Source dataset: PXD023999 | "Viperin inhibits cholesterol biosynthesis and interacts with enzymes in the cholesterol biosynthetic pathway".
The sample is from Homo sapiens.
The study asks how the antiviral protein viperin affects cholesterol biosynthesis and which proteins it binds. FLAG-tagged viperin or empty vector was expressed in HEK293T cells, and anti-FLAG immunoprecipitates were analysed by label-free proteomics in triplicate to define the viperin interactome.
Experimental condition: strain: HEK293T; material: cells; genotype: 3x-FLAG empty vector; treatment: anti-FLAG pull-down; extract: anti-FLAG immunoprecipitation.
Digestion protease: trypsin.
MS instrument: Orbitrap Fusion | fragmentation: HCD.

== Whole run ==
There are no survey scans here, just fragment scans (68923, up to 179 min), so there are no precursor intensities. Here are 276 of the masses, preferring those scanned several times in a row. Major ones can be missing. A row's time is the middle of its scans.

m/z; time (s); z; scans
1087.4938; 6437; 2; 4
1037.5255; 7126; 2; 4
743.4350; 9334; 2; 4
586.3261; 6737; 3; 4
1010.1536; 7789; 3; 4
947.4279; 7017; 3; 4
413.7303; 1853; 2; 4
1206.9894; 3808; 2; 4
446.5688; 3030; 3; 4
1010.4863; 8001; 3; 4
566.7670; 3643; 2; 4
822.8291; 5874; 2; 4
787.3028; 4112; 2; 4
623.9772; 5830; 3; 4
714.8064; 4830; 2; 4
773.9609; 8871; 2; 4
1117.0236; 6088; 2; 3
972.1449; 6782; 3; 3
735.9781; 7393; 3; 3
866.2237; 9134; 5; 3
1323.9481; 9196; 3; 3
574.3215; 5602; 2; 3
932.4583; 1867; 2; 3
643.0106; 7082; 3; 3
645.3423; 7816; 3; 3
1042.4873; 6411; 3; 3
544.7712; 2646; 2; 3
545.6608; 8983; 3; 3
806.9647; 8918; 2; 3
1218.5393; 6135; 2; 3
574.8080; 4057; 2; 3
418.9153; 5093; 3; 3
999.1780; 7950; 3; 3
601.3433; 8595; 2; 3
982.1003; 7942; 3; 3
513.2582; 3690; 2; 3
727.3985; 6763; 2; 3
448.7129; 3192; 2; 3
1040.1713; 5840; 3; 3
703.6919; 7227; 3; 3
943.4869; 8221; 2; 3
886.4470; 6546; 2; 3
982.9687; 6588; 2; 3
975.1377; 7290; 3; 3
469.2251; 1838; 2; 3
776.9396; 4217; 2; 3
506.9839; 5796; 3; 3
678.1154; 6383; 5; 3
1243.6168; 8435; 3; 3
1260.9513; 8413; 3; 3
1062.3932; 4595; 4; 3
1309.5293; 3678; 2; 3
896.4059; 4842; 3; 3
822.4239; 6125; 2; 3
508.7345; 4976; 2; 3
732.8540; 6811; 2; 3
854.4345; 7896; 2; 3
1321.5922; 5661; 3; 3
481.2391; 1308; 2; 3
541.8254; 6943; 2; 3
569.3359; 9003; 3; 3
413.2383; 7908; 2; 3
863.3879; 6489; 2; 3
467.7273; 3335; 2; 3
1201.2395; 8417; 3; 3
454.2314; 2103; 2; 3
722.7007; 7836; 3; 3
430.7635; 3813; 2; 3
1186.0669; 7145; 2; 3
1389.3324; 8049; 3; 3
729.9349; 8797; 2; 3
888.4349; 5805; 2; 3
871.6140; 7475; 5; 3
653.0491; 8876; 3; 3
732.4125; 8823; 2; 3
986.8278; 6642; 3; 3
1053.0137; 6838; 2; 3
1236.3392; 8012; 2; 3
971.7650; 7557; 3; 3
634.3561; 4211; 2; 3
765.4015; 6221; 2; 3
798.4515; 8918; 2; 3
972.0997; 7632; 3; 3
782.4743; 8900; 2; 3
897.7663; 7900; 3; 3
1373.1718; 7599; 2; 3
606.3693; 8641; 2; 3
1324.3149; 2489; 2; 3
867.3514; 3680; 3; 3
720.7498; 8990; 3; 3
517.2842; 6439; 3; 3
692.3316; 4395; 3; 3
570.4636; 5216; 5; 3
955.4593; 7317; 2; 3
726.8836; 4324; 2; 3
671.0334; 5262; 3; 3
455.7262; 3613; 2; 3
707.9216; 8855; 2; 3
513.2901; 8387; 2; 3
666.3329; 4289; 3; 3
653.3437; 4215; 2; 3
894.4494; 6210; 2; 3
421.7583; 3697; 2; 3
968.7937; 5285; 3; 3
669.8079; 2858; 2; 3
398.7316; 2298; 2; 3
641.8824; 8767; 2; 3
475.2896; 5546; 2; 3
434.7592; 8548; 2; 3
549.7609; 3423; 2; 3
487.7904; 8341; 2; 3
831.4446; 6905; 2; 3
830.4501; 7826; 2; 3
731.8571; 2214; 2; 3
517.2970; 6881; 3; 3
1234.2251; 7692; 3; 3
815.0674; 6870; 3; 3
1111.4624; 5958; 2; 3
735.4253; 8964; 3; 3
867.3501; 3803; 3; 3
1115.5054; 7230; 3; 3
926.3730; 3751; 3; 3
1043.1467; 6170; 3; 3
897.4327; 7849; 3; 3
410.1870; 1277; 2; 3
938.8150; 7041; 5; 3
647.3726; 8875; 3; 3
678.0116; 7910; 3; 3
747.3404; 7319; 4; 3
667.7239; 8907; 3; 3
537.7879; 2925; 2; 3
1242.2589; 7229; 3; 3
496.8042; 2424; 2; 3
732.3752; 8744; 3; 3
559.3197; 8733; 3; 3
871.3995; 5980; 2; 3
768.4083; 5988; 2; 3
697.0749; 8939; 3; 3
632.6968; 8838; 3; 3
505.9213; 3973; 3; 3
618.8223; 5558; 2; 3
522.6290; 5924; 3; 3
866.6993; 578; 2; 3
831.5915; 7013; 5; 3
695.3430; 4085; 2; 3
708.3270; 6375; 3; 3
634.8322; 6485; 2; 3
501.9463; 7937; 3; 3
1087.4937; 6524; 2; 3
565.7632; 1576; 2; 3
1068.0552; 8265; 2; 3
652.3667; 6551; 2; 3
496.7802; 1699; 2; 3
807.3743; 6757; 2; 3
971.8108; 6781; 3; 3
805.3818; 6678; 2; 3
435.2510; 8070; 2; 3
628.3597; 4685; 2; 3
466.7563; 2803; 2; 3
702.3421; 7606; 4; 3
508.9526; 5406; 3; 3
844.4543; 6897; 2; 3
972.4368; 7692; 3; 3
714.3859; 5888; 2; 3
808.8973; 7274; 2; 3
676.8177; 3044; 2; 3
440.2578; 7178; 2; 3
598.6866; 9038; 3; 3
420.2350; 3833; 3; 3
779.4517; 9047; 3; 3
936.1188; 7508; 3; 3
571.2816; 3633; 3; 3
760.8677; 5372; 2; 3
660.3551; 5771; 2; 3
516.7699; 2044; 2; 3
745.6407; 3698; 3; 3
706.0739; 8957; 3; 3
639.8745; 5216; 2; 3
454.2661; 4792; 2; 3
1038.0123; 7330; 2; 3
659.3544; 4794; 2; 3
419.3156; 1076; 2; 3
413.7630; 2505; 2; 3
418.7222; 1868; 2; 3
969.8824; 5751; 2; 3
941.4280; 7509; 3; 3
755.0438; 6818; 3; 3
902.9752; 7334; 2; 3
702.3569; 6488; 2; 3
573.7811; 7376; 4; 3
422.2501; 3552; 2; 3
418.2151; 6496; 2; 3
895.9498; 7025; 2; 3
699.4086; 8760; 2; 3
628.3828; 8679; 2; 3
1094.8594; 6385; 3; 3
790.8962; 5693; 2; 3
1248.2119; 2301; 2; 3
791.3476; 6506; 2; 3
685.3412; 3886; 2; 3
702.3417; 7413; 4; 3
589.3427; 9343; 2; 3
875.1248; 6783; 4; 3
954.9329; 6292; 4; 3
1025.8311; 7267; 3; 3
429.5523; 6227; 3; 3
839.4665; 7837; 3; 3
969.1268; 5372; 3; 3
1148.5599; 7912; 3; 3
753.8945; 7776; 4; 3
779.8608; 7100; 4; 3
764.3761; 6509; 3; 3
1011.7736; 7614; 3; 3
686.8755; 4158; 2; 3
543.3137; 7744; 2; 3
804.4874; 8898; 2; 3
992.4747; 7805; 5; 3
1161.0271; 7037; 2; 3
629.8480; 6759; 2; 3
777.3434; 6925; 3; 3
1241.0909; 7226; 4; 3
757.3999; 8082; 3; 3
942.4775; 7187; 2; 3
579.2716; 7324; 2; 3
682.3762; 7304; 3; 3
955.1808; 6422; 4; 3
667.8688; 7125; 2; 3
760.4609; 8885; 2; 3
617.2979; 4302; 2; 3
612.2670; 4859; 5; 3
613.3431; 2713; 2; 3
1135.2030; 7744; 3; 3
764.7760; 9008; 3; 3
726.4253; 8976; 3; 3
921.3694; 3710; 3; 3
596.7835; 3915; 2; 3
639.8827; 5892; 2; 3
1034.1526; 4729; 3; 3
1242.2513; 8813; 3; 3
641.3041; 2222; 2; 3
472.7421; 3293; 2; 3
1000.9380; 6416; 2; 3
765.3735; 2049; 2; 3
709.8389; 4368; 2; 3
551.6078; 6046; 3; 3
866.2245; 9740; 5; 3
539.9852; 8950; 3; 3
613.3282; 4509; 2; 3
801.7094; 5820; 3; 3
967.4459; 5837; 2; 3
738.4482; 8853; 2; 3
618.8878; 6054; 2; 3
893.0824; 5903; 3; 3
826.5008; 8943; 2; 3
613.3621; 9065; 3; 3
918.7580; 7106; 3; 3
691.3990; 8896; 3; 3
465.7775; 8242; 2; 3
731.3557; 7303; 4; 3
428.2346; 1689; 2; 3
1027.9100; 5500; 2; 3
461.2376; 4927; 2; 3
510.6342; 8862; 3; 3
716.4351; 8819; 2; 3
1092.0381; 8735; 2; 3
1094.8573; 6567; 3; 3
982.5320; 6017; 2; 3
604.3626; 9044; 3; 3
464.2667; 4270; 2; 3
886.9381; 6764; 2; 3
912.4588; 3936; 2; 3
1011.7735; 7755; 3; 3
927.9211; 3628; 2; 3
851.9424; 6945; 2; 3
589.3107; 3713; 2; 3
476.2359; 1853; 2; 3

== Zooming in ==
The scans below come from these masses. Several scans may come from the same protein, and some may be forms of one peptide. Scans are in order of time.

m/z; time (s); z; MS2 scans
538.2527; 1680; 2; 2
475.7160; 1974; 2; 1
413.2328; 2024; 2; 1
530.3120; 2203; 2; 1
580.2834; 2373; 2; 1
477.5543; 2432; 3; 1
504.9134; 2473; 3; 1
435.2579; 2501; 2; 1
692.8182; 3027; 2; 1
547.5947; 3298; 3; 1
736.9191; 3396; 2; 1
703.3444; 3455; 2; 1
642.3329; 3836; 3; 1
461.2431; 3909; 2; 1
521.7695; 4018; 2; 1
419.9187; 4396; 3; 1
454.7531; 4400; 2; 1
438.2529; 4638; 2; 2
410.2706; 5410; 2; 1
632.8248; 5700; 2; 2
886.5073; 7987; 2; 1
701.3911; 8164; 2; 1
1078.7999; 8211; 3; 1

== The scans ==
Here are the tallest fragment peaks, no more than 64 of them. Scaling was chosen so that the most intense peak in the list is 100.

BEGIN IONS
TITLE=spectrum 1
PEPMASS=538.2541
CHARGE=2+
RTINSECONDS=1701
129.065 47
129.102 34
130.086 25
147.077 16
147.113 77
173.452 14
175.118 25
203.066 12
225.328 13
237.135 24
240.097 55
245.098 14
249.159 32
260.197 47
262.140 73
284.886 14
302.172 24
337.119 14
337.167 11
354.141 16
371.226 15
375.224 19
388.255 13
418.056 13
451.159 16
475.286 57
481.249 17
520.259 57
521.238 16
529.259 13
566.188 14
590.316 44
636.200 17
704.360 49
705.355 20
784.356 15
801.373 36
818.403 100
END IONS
Peptide matches:
- EQNNDSQLK [near certain, 99%]
Identified fragments:
147.113  y1
260.197  y2
388.255  y3
475.286  y4
590.316  y5
704.360  y6
818.403  y7
129.102  y1-H2O
130.086  y1-NH3
371.226  y3-NH3
801.373  y7-NH3
240.097  b2-H2O
354.141  b3-H2O
203.066  int. DS

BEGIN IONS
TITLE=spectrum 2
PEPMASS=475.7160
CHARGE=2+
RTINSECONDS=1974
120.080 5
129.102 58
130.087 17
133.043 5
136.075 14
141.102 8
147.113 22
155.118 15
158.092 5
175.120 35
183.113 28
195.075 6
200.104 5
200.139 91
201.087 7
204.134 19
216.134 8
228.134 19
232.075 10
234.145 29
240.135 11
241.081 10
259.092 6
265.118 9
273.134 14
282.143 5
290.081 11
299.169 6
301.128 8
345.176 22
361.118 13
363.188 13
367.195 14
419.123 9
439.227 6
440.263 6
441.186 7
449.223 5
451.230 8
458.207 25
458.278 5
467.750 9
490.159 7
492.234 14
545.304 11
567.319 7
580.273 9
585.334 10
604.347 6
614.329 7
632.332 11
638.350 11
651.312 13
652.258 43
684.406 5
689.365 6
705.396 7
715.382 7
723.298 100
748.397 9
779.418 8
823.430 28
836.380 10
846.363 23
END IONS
Peptide matches:
- NLAC[Carbamidomethyl]EESK [near certain, 99%]
Identified fragments:
147.113  y1
234.145  y2
363.188  y3
492.234  y4
652.258  y5
723.298  y6
836.380  y7
228.134  b2
299.169  b3
129.102  y1-H2O
130.087  y1-NH3
216.134  y2-H2O
345.176  y3-H2O
282.143  b3-NH3
441.186  b4-H2O
200.139  a2
232.075  int. AC[Carbamidomethyl]
241.081  int. EE-H2O
259.092  int. EE
290.081  int. C[Carbamidomethyl]E
361.118  int. AC[Carbamidomethyl]E
419.123  int. C[Carbamidomethyl]EE
490.159  int. AC[Carbamidomethyl]EE
133.043  C(cam) immonium

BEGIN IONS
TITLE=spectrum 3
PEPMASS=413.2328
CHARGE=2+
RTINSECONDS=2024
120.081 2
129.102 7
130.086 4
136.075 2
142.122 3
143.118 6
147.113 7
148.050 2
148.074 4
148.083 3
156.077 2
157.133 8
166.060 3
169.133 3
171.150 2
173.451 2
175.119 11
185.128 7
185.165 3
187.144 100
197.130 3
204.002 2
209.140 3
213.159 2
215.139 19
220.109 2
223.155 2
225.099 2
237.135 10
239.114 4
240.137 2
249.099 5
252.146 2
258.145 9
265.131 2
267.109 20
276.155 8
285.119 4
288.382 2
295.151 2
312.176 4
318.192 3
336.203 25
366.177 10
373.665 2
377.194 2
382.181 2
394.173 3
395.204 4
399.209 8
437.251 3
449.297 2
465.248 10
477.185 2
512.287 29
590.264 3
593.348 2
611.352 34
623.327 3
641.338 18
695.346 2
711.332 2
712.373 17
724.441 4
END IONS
Peptide matches:
- LAEISHR [near certain, 99%]
Identified fragments:
175.119  y1
312.176  y2
399.209  y3
512.287  y4
641.338  y5
712.373  y6
185.128  b2
295.151  y2-NH3
382.181  y3-NH3
623.327  y5-H2O
695.346  y6-NH3
157.133  a2

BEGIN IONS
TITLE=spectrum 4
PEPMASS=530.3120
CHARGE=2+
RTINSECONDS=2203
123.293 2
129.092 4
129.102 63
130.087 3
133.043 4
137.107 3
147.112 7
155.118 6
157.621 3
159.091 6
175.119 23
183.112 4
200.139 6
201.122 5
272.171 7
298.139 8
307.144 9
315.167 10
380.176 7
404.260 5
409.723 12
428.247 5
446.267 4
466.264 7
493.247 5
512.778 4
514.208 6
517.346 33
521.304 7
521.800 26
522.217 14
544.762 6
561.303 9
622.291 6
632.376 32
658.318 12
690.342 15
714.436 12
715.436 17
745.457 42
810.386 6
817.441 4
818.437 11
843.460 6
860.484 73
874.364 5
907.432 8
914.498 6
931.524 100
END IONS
Peptide matches:
- KADIDLTKR [near certain, 99%]
Identified fragments:
175.119  y1
404.260  y3
517.346  y4
632.376  y5
745.457  y6
860.484  y7
931.524  y8
466.264  y8(2+)
200.139  b2
315.167  b3
428.247  b4
843.460  y7-NH3
914.498  y8-NH3
183.112  b2-NH3
298.139  b3-NH3
521.304  p-H2O(2+)
521.800  p-NH3(2+)

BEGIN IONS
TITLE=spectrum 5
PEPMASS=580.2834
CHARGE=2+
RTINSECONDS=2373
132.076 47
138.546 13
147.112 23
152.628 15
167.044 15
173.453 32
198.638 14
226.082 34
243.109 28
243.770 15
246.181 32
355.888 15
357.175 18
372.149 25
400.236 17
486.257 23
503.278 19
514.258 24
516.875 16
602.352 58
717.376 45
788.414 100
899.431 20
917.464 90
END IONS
Peptide matches:
- NQEADVQEVK [near certain, 99%]
Identified fragments:
147.112  y1
246.181  y2
503.278  y4
602.352  y5
717.376  y6
788.414  y7
917.464  y8
243.109  b2
372.149  b3
486.257  y4-NH3
514.258  y9-H2O(2+)
226.082  b2-NH3
357.175  int. VQE

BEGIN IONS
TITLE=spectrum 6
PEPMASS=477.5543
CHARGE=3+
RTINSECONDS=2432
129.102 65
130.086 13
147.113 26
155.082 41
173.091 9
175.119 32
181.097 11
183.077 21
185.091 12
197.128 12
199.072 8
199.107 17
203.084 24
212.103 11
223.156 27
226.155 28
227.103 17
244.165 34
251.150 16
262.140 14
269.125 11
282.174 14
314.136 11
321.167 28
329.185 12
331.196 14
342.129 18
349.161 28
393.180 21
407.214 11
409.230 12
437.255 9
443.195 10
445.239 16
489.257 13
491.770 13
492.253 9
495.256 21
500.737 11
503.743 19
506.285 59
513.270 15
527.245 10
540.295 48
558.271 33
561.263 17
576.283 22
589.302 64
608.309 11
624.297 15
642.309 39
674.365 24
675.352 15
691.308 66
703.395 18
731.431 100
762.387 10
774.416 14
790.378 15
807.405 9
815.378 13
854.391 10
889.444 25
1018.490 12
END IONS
Peptide matches:
- EADPEDGKPVMDK [near certain, 99%]
Identified fragments:
147.113  y1
262.140  y2
393.180  y3
492.253  y4
589.302  y5
774.416  y7
889.444  y8
1018.490  y9
558.271  y10(2+)
129.102  y1-H2O
130.086  y1-NH3
500.737  y9-H2O(2+)
183.077  b2-H2O
173.091  a2
342.129  int. DPE
443.195  int. PVMD
527.245  int. PEDGK
624.297  int. PEDGKP

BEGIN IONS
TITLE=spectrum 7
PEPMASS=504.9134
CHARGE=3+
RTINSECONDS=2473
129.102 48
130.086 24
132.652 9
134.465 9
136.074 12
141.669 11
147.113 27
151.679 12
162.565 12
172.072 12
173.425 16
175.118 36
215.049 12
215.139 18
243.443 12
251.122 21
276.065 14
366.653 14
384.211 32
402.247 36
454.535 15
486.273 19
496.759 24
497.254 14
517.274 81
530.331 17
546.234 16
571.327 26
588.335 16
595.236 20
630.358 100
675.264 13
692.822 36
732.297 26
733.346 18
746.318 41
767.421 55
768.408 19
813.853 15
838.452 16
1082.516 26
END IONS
Peptide matches:
- KGNMDEAHIDQVR [near certain, 99%]
Identified fragments:
175.118  y1
402.247  y3
517.274  y4
630.358  y5
767.421  y6
384.211  y6(2+)
838.452  y7
1082.516  y9
692.822  y12(2+)
546.234  b5
675.264  b6
746.318  b7
172.072  int. GN

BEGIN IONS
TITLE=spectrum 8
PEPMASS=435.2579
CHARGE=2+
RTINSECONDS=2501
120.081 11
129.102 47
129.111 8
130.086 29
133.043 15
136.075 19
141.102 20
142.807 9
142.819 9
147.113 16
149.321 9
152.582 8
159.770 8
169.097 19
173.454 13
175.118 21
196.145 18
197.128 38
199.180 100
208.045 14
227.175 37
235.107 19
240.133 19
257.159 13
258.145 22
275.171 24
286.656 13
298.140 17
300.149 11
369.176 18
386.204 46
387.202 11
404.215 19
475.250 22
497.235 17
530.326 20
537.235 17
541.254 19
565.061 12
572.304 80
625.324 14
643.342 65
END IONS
Peptide matches:
- IIAPAEQK [near certain, 99%]
Identified fragments:
147.113  y1
275.171  y2
404.215  y3
475.250  y4
572.304  y5
286.656  y5(2+)
643.342  y6
227.175  b2
129.102  y1-H2O
130.086  y1-NH3
257.159  y2-H2O
258.145  y2-NH3
386.204  y3-H2O
625.324  y6-H2O
199.180  a2
141.102  int. AP-CO
169.097  int. AP
240.133  int. APA
298.140  int. PAE
369.176  int. APAE

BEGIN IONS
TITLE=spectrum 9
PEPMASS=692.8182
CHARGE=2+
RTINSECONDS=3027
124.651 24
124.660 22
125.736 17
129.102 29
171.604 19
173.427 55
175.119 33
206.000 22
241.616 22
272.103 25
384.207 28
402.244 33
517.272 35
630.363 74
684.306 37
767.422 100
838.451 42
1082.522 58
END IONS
Compared with scan 7, the neutral mass is about 128.10 Da lighter. The peaks in common include that scan's y1, y3, y4, y5, y6, y6(2+), y7 and y9.
Peptide matches:
- GNMDEAHIDQVR [near certain, 99%]
Identified fragments:
175.119  y1
402.244  y3
517.272  y4
630.363  y5
767.422  y6
384.207  y6(2+)
838.451  y7
1082.522  y9
684.306  p-NH3(2+)

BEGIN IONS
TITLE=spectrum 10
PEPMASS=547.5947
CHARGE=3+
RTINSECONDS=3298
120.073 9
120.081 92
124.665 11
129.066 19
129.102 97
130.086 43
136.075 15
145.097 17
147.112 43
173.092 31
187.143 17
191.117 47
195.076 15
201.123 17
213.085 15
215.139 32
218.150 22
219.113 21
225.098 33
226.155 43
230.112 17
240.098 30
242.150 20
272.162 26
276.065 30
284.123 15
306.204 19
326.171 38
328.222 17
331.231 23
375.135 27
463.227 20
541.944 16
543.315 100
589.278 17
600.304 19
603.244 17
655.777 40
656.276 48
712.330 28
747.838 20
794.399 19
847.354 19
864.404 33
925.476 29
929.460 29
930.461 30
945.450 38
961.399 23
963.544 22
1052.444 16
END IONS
Peptide matches:
- FASHC[Carbamidomethyl]LMNHPDLAK [near certain, 99%]
Identified fragments:
147.112  y1
218.150  y2
331.231  y3
543.315  y5
272.162  y5(2+)
463.227  y8(2+)
219.113  b2
603.244  b5
847.354  b7
961.399  b8
655.777  b11(2+)
712.330  b12(2+)
747.838  b13(2+)
129.102  y1-H2O
130.086  y1-NH3
201.123  y2-NH3
191.117  a2
225.098  int. SH
326.171  int. PDL
120.081  F immonium
656.276  b11(2+)+i

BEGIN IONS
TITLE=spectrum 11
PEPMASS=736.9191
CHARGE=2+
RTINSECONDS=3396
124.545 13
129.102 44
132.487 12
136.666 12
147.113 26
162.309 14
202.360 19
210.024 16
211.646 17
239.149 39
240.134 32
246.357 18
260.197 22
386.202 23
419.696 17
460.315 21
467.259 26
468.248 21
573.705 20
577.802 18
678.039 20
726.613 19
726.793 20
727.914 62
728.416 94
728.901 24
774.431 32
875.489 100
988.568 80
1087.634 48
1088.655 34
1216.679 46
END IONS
Peptide matches:
- QKEVITAQDTVIK [near certain, 99%]
Identified fragments:
147.113  y1
260.197  y2
460.315  y4
774.431  y7
875.489  y8
988.568  y9
1087.634  y10
1216.679  y11
386.202  b3
129.102  y1-H2O
239.149  b2-H2O
240.134  b2-NH3
467.259  b4-H2O
468.248  b4-NH3
727.914  p-H2O(2+)
728.416  p-NH3(2+)

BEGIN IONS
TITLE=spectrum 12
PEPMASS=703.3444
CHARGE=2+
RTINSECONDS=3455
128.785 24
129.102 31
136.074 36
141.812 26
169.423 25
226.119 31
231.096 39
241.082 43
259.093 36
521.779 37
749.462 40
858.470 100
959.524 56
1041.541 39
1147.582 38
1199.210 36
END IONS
Peptide matches:
- EESTTGNANLLEK [very likely, 90%]
Identified fragments:
858.470  y8
959.524  y9
1147.582  y11
259.093  b2
129.102  y1-H2O
521.779  y10-H2O(2+)
241.082  b2-H2O
231.096  a2

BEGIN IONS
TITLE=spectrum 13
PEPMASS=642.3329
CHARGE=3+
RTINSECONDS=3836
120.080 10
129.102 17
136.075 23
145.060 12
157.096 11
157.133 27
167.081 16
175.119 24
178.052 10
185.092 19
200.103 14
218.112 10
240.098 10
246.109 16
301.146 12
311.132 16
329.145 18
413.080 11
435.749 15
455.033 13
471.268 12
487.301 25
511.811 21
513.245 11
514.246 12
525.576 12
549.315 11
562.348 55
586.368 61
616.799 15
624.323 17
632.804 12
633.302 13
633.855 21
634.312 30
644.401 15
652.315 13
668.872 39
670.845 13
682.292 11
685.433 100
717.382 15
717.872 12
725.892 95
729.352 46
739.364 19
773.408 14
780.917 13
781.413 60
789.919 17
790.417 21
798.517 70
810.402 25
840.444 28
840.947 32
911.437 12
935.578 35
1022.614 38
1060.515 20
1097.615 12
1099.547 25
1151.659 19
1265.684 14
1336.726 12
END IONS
Peptide matches:
- SGTTQNANESHIVVQALR [near certain, 99%]
Identified fragments:
175.119  y1
487.301  y4
586.368  y5
685.433  y6
798.517  y7
935.578  y8
1022.614  y9
511.811  y9(2+)
1151.659  y10
1265.684  y11
1336.726  y12
668.872  y12(2+)
725.892  y13(2+)
789.919  y14(2+)
840.444  y15(2+)
145.060  b2
246.109  b3
717.382  y13-NH3(2+)
780.917  y14-H2O(2+)
781.413  y14-NH3(2+)
329.145  b4-H2O
810.402  b16-H2O(2+)
218.112  a3
200.103  int. QA
790.417  y14(2+)+i
840.947  y15(2+)+i

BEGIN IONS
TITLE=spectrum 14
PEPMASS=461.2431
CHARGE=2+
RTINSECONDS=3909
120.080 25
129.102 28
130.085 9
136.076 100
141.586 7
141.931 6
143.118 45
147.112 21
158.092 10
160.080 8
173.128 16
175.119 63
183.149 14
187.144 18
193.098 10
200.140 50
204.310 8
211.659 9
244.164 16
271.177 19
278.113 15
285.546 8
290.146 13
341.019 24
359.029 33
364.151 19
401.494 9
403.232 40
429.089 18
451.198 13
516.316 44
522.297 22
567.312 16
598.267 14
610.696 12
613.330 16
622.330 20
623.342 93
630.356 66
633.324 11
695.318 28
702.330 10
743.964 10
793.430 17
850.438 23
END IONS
Peptide matches:
- AGYNIIDR [near certain, 99%]
Identified fragments:
175.119  y1
290.146  y2
403.232  y3
516.316  y4
630.356  y5
793.430  y6
850.438  y7
158.092  y1-NH3
613.330  y5-NH3
136.076  Y immonium

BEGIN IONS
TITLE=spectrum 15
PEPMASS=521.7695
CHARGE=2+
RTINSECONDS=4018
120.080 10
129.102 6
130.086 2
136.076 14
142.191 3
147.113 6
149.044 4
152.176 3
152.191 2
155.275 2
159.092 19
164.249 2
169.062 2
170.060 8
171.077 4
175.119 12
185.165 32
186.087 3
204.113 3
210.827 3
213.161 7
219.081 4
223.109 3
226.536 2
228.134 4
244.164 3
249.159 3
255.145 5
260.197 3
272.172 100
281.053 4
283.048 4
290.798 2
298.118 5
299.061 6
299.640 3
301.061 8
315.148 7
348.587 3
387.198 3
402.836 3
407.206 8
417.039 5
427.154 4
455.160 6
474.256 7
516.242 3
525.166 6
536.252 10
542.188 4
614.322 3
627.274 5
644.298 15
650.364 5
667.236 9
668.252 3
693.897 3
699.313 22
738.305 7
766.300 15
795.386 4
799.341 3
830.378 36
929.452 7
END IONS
Peptide matches:
- IVWQEDPR [near certain, 99%]
Identified fragments:
175.119  y1
272.172  y2
387.198  y3
516.242  y4
644.298  y5
830.378  y6
929.452  y7
213.161  b2
255.145  y2-NH3
627.274  y5-NH3
185.165  a2
315.148  int. WQ
159.092  W immonium

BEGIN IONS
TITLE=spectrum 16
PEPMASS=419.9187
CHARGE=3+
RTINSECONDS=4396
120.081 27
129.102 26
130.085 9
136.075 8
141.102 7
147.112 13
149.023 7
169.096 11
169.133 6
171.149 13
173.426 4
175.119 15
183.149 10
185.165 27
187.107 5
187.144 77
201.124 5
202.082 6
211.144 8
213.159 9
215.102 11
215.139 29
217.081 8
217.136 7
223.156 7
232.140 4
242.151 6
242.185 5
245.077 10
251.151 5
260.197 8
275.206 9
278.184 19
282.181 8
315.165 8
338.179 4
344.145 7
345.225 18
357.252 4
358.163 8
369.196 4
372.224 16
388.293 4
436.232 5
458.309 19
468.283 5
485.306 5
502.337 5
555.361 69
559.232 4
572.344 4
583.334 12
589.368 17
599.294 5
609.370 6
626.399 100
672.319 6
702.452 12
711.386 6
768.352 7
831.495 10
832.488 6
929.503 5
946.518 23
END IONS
Peptide matches:
- IVVDELSNLKK [near certain, 99%]
Identified fragments:
147.112  y1
275.206  y2
388.293  y3
502.337  y4
589.368  y5
702.452  y6
831.495  y7
946.518  y8
213.159  b2
129.102  y1-H2O
130.085  y1-NH3
485.306  y4-NH3
572.344  y5-NH3
929.503  y8-NH3
185.165  a2
Likely also present: TIAPIIGR (2+, m/z 420.77): y1 175.119, b2 215.139, y2 232.140, y3 345.225, y4 458.309, y5 555.361, y6 626.399

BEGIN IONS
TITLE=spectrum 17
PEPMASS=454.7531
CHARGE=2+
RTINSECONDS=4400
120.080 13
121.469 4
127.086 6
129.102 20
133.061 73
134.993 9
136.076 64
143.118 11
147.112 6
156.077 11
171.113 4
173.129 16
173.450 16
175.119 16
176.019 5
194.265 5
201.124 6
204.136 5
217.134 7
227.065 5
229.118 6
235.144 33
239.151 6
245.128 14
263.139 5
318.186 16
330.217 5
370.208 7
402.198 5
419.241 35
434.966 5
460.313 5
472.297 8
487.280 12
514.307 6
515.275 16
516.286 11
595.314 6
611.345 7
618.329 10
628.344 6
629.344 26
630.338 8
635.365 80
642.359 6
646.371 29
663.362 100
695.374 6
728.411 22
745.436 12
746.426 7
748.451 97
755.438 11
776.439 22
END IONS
Peptide matches:
- YVRPFLN [near certain, 99%]
Identified fragments:
133.061  y1
646.371  y5
745.436  y6
263.139  b2
419.241  b3
663.362  b5
776.439  b6
229.118  y2-NH3
629.344  y5-NH3
728.411  y6-NH3
245.128  b2-H2O
235.144  a2
635.365  a5
748.451  a6
120.080  F immonium
136.076  Y immonium

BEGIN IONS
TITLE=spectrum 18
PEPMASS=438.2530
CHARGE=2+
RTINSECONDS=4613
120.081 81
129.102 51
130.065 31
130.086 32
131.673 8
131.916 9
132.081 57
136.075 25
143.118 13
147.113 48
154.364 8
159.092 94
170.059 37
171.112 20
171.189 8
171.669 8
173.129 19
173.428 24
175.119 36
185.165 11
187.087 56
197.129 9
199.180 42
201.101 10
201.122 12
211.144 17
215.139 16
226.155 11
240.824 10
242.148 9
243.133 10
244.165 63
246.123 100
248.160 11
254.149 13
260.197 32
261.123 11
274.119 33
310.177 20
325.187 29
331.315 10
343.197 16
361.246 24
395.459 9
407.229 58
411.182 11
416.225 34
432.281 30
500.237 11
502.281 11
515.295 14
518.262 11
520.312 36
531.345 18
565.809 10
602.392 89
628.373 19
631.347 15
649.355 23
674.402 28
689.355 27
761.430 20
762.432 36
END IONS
Peptide matches:
- SWAVATLK [near certain, 99%]
Identified fragments:
147.113  y1
260.197  y2
361.246  y3
432.281  y4
531.345  y5
602.392  y6
274.119  b2
129.102  y1-H2O
130.086  y1-NH3
246.123  a2
242.148  int. AVA
343.197  int. AVAT
159.092  W immonium

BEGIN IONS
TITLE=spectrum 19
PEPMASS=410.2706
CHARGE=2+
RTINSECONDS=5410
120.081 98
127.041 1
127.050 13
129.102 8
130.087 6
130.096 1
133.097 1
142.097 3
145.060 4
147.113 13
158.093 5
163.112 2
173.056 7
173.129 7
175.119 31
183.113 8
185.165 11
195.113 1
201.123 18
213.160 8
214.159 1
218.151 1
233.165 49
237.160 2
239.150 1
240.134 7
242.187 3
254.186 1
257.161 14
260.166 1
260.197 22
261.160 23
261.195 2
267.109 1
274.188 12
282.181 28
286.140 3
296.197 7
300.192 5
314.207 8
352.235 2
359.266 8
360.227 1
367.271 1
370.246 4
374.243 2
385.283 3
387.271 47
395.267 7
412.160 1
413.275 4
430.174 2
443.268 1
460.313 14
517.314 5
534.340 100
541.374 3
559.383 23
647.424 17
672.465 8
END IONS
Peptide matches:
- FLVTVIK [near certain, 99%]
Identified fragments:
147.113  y1
260.197  y2
359.266  y3
460.313  y4
559.383  y5
672.465  y6
261.160  b2
360.227  b3
129.102  y1-H2O
130.087  y1-NH3
242.187  y2-H2O
541.374  y5-H2O
443.268  b4-H2O
233.165  a2
282.181  int. VTV-H2O
296.197  int. LVT-H2O
300.192  int. VTV
314.207  int. LVT
413.275  int. LVTV
120.081  F immonium

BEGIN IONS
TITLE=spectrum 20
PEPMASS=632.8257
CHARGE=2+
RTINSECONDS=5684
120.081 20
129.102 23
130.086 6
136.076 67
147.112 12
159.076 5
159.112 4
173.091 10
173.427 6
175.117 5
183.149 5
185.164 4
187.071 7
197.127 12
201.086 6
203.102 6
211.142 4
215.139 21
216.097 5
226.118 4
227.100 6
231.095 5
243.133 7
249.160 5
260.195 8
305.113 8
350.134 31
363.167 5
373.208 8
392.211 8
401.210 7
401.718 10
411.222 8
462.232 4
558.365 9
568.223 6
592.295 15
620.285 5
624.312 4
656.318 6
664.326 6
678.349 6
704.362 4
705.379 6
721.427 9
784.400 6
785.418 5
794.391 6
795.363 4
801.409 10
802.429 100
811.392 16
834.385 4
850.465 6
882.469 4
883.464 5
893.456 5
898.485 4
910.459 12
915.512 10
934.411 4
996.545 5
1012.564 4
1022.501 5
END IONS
Peptide matches:
- DAYLPLAESASK [near certain, 99%]
Identified fragments:
147.112  y1
392.211  y4
592.295  y6
705.379  y7
802.429  y8
401.718  y8(2+)
915.512  y9
187.071  b2
350.134  b3
129.102  y1-H2O
130.086  y1-NH3
898.485  y9-NH3
159.076  a2
624.312  p-NH3(2+)
173.091  int. AE-CO
183.149  int. LP-CO
201.086  int. AE
211.142  int. LP
411.222  int. PLAE
136.076  Y immonium

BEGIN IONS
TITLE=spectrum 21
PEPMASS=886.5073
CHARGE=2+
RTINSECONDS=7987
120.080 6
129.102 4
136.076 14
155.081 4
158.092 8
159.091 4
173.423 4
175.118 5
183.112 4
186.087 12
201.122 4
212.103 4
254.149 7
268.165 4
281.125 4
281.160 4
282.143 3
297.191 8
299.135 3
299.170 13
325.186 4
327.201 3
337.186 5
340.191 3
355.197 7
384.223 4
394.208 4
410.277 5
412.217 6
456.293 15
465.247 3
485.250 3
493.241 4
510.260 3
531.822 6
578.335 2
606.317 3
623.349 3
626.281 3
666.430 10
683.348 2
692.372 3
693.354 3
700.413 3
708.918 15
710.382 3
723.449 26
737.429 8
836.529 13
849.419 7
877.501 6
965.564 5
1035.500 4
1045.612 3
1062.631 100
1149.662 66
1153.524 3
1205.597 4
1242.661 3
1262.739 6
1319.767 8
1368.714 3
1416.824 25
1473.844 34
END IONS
Peptide matches:
- NALGPGLSPELGPLPALR [near certain, 99%]
Identified fragments:
175.118  y1
456.293  y4
666.430  y6
723.449  y7
836.529  y8
965.564  y9
1062.631  y10
531.822  y10(2+)
1149.662  y11
1262.739  y12
1319.767  y13
1416.824  y14
708.918  y14(2+)
1473.844  y15
737.429  y15(2+)
186.087  b2
299.170  b3
510.260  b6
623.349  b7
710.382  b8
1045.612  y10-NH3
281.160  b3-H2O
282.143  b3-NH3
493.241  b6-NH3
606.317  b7-NH3
692.372  b8-H2O
693.354  b8-NH3
158.092  a2
877.501  p-H2O(2+)
155.081  int. GP
183.112  int. LS-H2O
201.122  int. LS
212.103  int. GPG
268.165  int. LGP
325.186  int. LGPG
355.197  int. PGLS

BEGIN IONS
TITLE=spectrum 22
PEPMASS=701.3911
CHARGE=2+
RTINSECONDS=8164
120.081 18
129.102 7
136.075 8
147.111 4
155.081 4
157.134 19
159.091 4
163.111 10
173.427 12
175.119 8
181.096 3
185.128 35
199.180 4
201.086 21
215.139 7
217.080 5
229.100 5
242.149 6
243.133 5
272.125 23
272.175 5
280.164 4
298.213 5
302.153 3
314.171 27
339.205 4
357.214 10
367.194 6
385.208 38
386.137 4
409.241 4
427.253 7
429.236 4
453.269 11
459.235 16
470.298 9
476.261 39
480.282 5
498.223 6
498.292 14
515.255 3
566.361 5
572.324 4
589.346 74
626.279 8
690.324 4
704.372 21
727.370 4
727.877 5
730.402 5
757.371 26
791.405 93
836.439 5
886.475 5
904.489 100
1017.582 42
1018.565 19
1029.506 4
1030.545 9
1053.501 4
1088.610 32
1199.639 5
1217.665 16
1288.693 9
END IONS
Peptide matches:
- IAEALLSDLPGFR [near certain, 99%]
Identified fragments:
175.119  y1
476.261  y4
589.346  y5
704.372  y6
791.405  y7
904.489  y8
1017.582  y9
1088.610  y10
1288.693  y12
185.128  b2
314.171  b3
385.208  b4
498.292  b5
459.235  y4-NH3
572.324  y5-NH3
886.475  y8-H2O
1199.639  y11-H2O
367.194  b4-H2O
480.282  b5-H2O
157.134  a2
357.214  a4
470.298  a5
155.081  int. PG
201.086  int. AE
272.125  int. AEA
298.213  int. ALL
427.253  int. EALL
429.236  int. LLSD
120.081  F immonium

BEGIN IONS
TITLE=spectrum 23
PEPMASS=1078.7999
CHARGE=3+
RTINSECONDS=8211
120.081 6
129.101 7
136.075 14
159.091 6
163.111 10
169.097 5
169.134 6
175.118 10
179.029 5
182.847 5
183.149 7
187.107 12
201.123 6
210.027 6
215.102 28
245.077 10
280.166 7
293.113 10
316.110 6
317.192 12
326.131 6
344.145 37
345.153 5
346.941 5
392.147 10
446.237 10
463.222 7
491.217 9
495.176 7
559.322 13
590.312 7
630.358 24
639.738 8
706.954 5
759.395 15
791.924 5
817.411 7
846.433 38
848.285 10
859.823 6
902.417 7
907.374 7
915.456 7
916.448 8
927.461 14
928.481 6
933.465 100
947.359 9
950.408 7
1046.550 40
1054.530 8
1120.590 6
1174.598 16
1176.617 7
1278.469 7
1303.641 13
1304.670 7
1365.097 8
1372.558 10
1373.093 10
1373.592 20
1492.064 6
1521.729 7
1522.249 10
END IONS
Peptide matches: no reliable match

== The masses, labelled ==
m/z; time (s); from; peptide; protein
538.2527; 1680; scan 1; EQNNDSQLK; SMC2
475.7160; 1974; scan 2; NLAC[Carbamidomethyl]EESK; SMC2
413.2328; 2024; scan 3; LAEISHR; DOCK7 (or a close relative)
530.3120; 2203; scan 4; KADIDLTKR; RPS18
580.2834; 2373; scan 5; NQEADVQEVK; RNF213
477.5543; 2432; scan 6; EADPEDGKPVMDK; CAST
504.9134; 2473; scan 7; KGNMDEAHIDQVR; KNOP1
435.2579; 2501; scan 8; IIAPAEQK; DYNC2H1
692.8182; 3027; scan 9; GNMDEAHIDQVR; KNOP1
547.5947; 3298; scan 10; FASHC[Carbamidomethyl]LMNHPDLAK; PDS5A (or a close relative)
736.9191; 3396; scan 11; QKEVITAQDTVIK; SMC2
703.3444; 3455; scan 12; EESTTGNANLLEK; NOL8
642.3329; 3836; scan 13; SGTTQNANESHIVVQALR; DYNC2H1
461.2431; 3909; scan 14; AGYNIIDR; DYNC2H1
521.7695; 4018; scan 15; IVWQEDPR; NOL8
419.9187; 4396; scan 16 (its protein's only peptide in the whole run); IVVDELSNLKK; ASDURF (rests on one peptide)
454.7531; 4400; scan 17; YVRPFLN; PSMD11
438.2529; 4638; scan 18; SWAVATLK; DYNC2H1
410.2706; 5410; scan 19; FLVTVIK; XPO1
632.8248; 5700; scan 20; DAYLPLAESASK; DYNC2H1
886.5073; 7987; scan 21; NALGPGLSPELGPLPALR; LRRC47
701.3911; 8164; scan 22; IAEALLSDLPGFR; DYNC2H1
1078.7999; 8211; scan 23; unknown; -

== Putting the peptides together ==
- Scans 1, 2 and 11: 3 peptides of Structural maintenance of chromosomes protein 2 (SMC2, O95347). These scans cover residues 323-330, 878-890 and 901-909 of its 1197 residues.
- Scans 7 and 9: 2 peptides of Lysine-rich nucleolar protein 1 (KNOP1, Q1ED39). These scans cover residues 319-331 of its 458 residues.
- Scans 8, 13, 14, 18, 20 and 22: 6 peptides of Cytoplasmic dynein 2 heavy chain 1 (DYNC2H1, Q8NCM8). These scans cover residues 391-398, 502-514, 1886-1903, 3490-3501, 3623-3630 and 3898-3905 of its 4307 residues.
- Scans 12 and 15: 2 peptides of Nucleolar protein 8 (NOL8, Q76FK4). These scans cover residues 107-119 and 1071-1078 of its 1167 residues.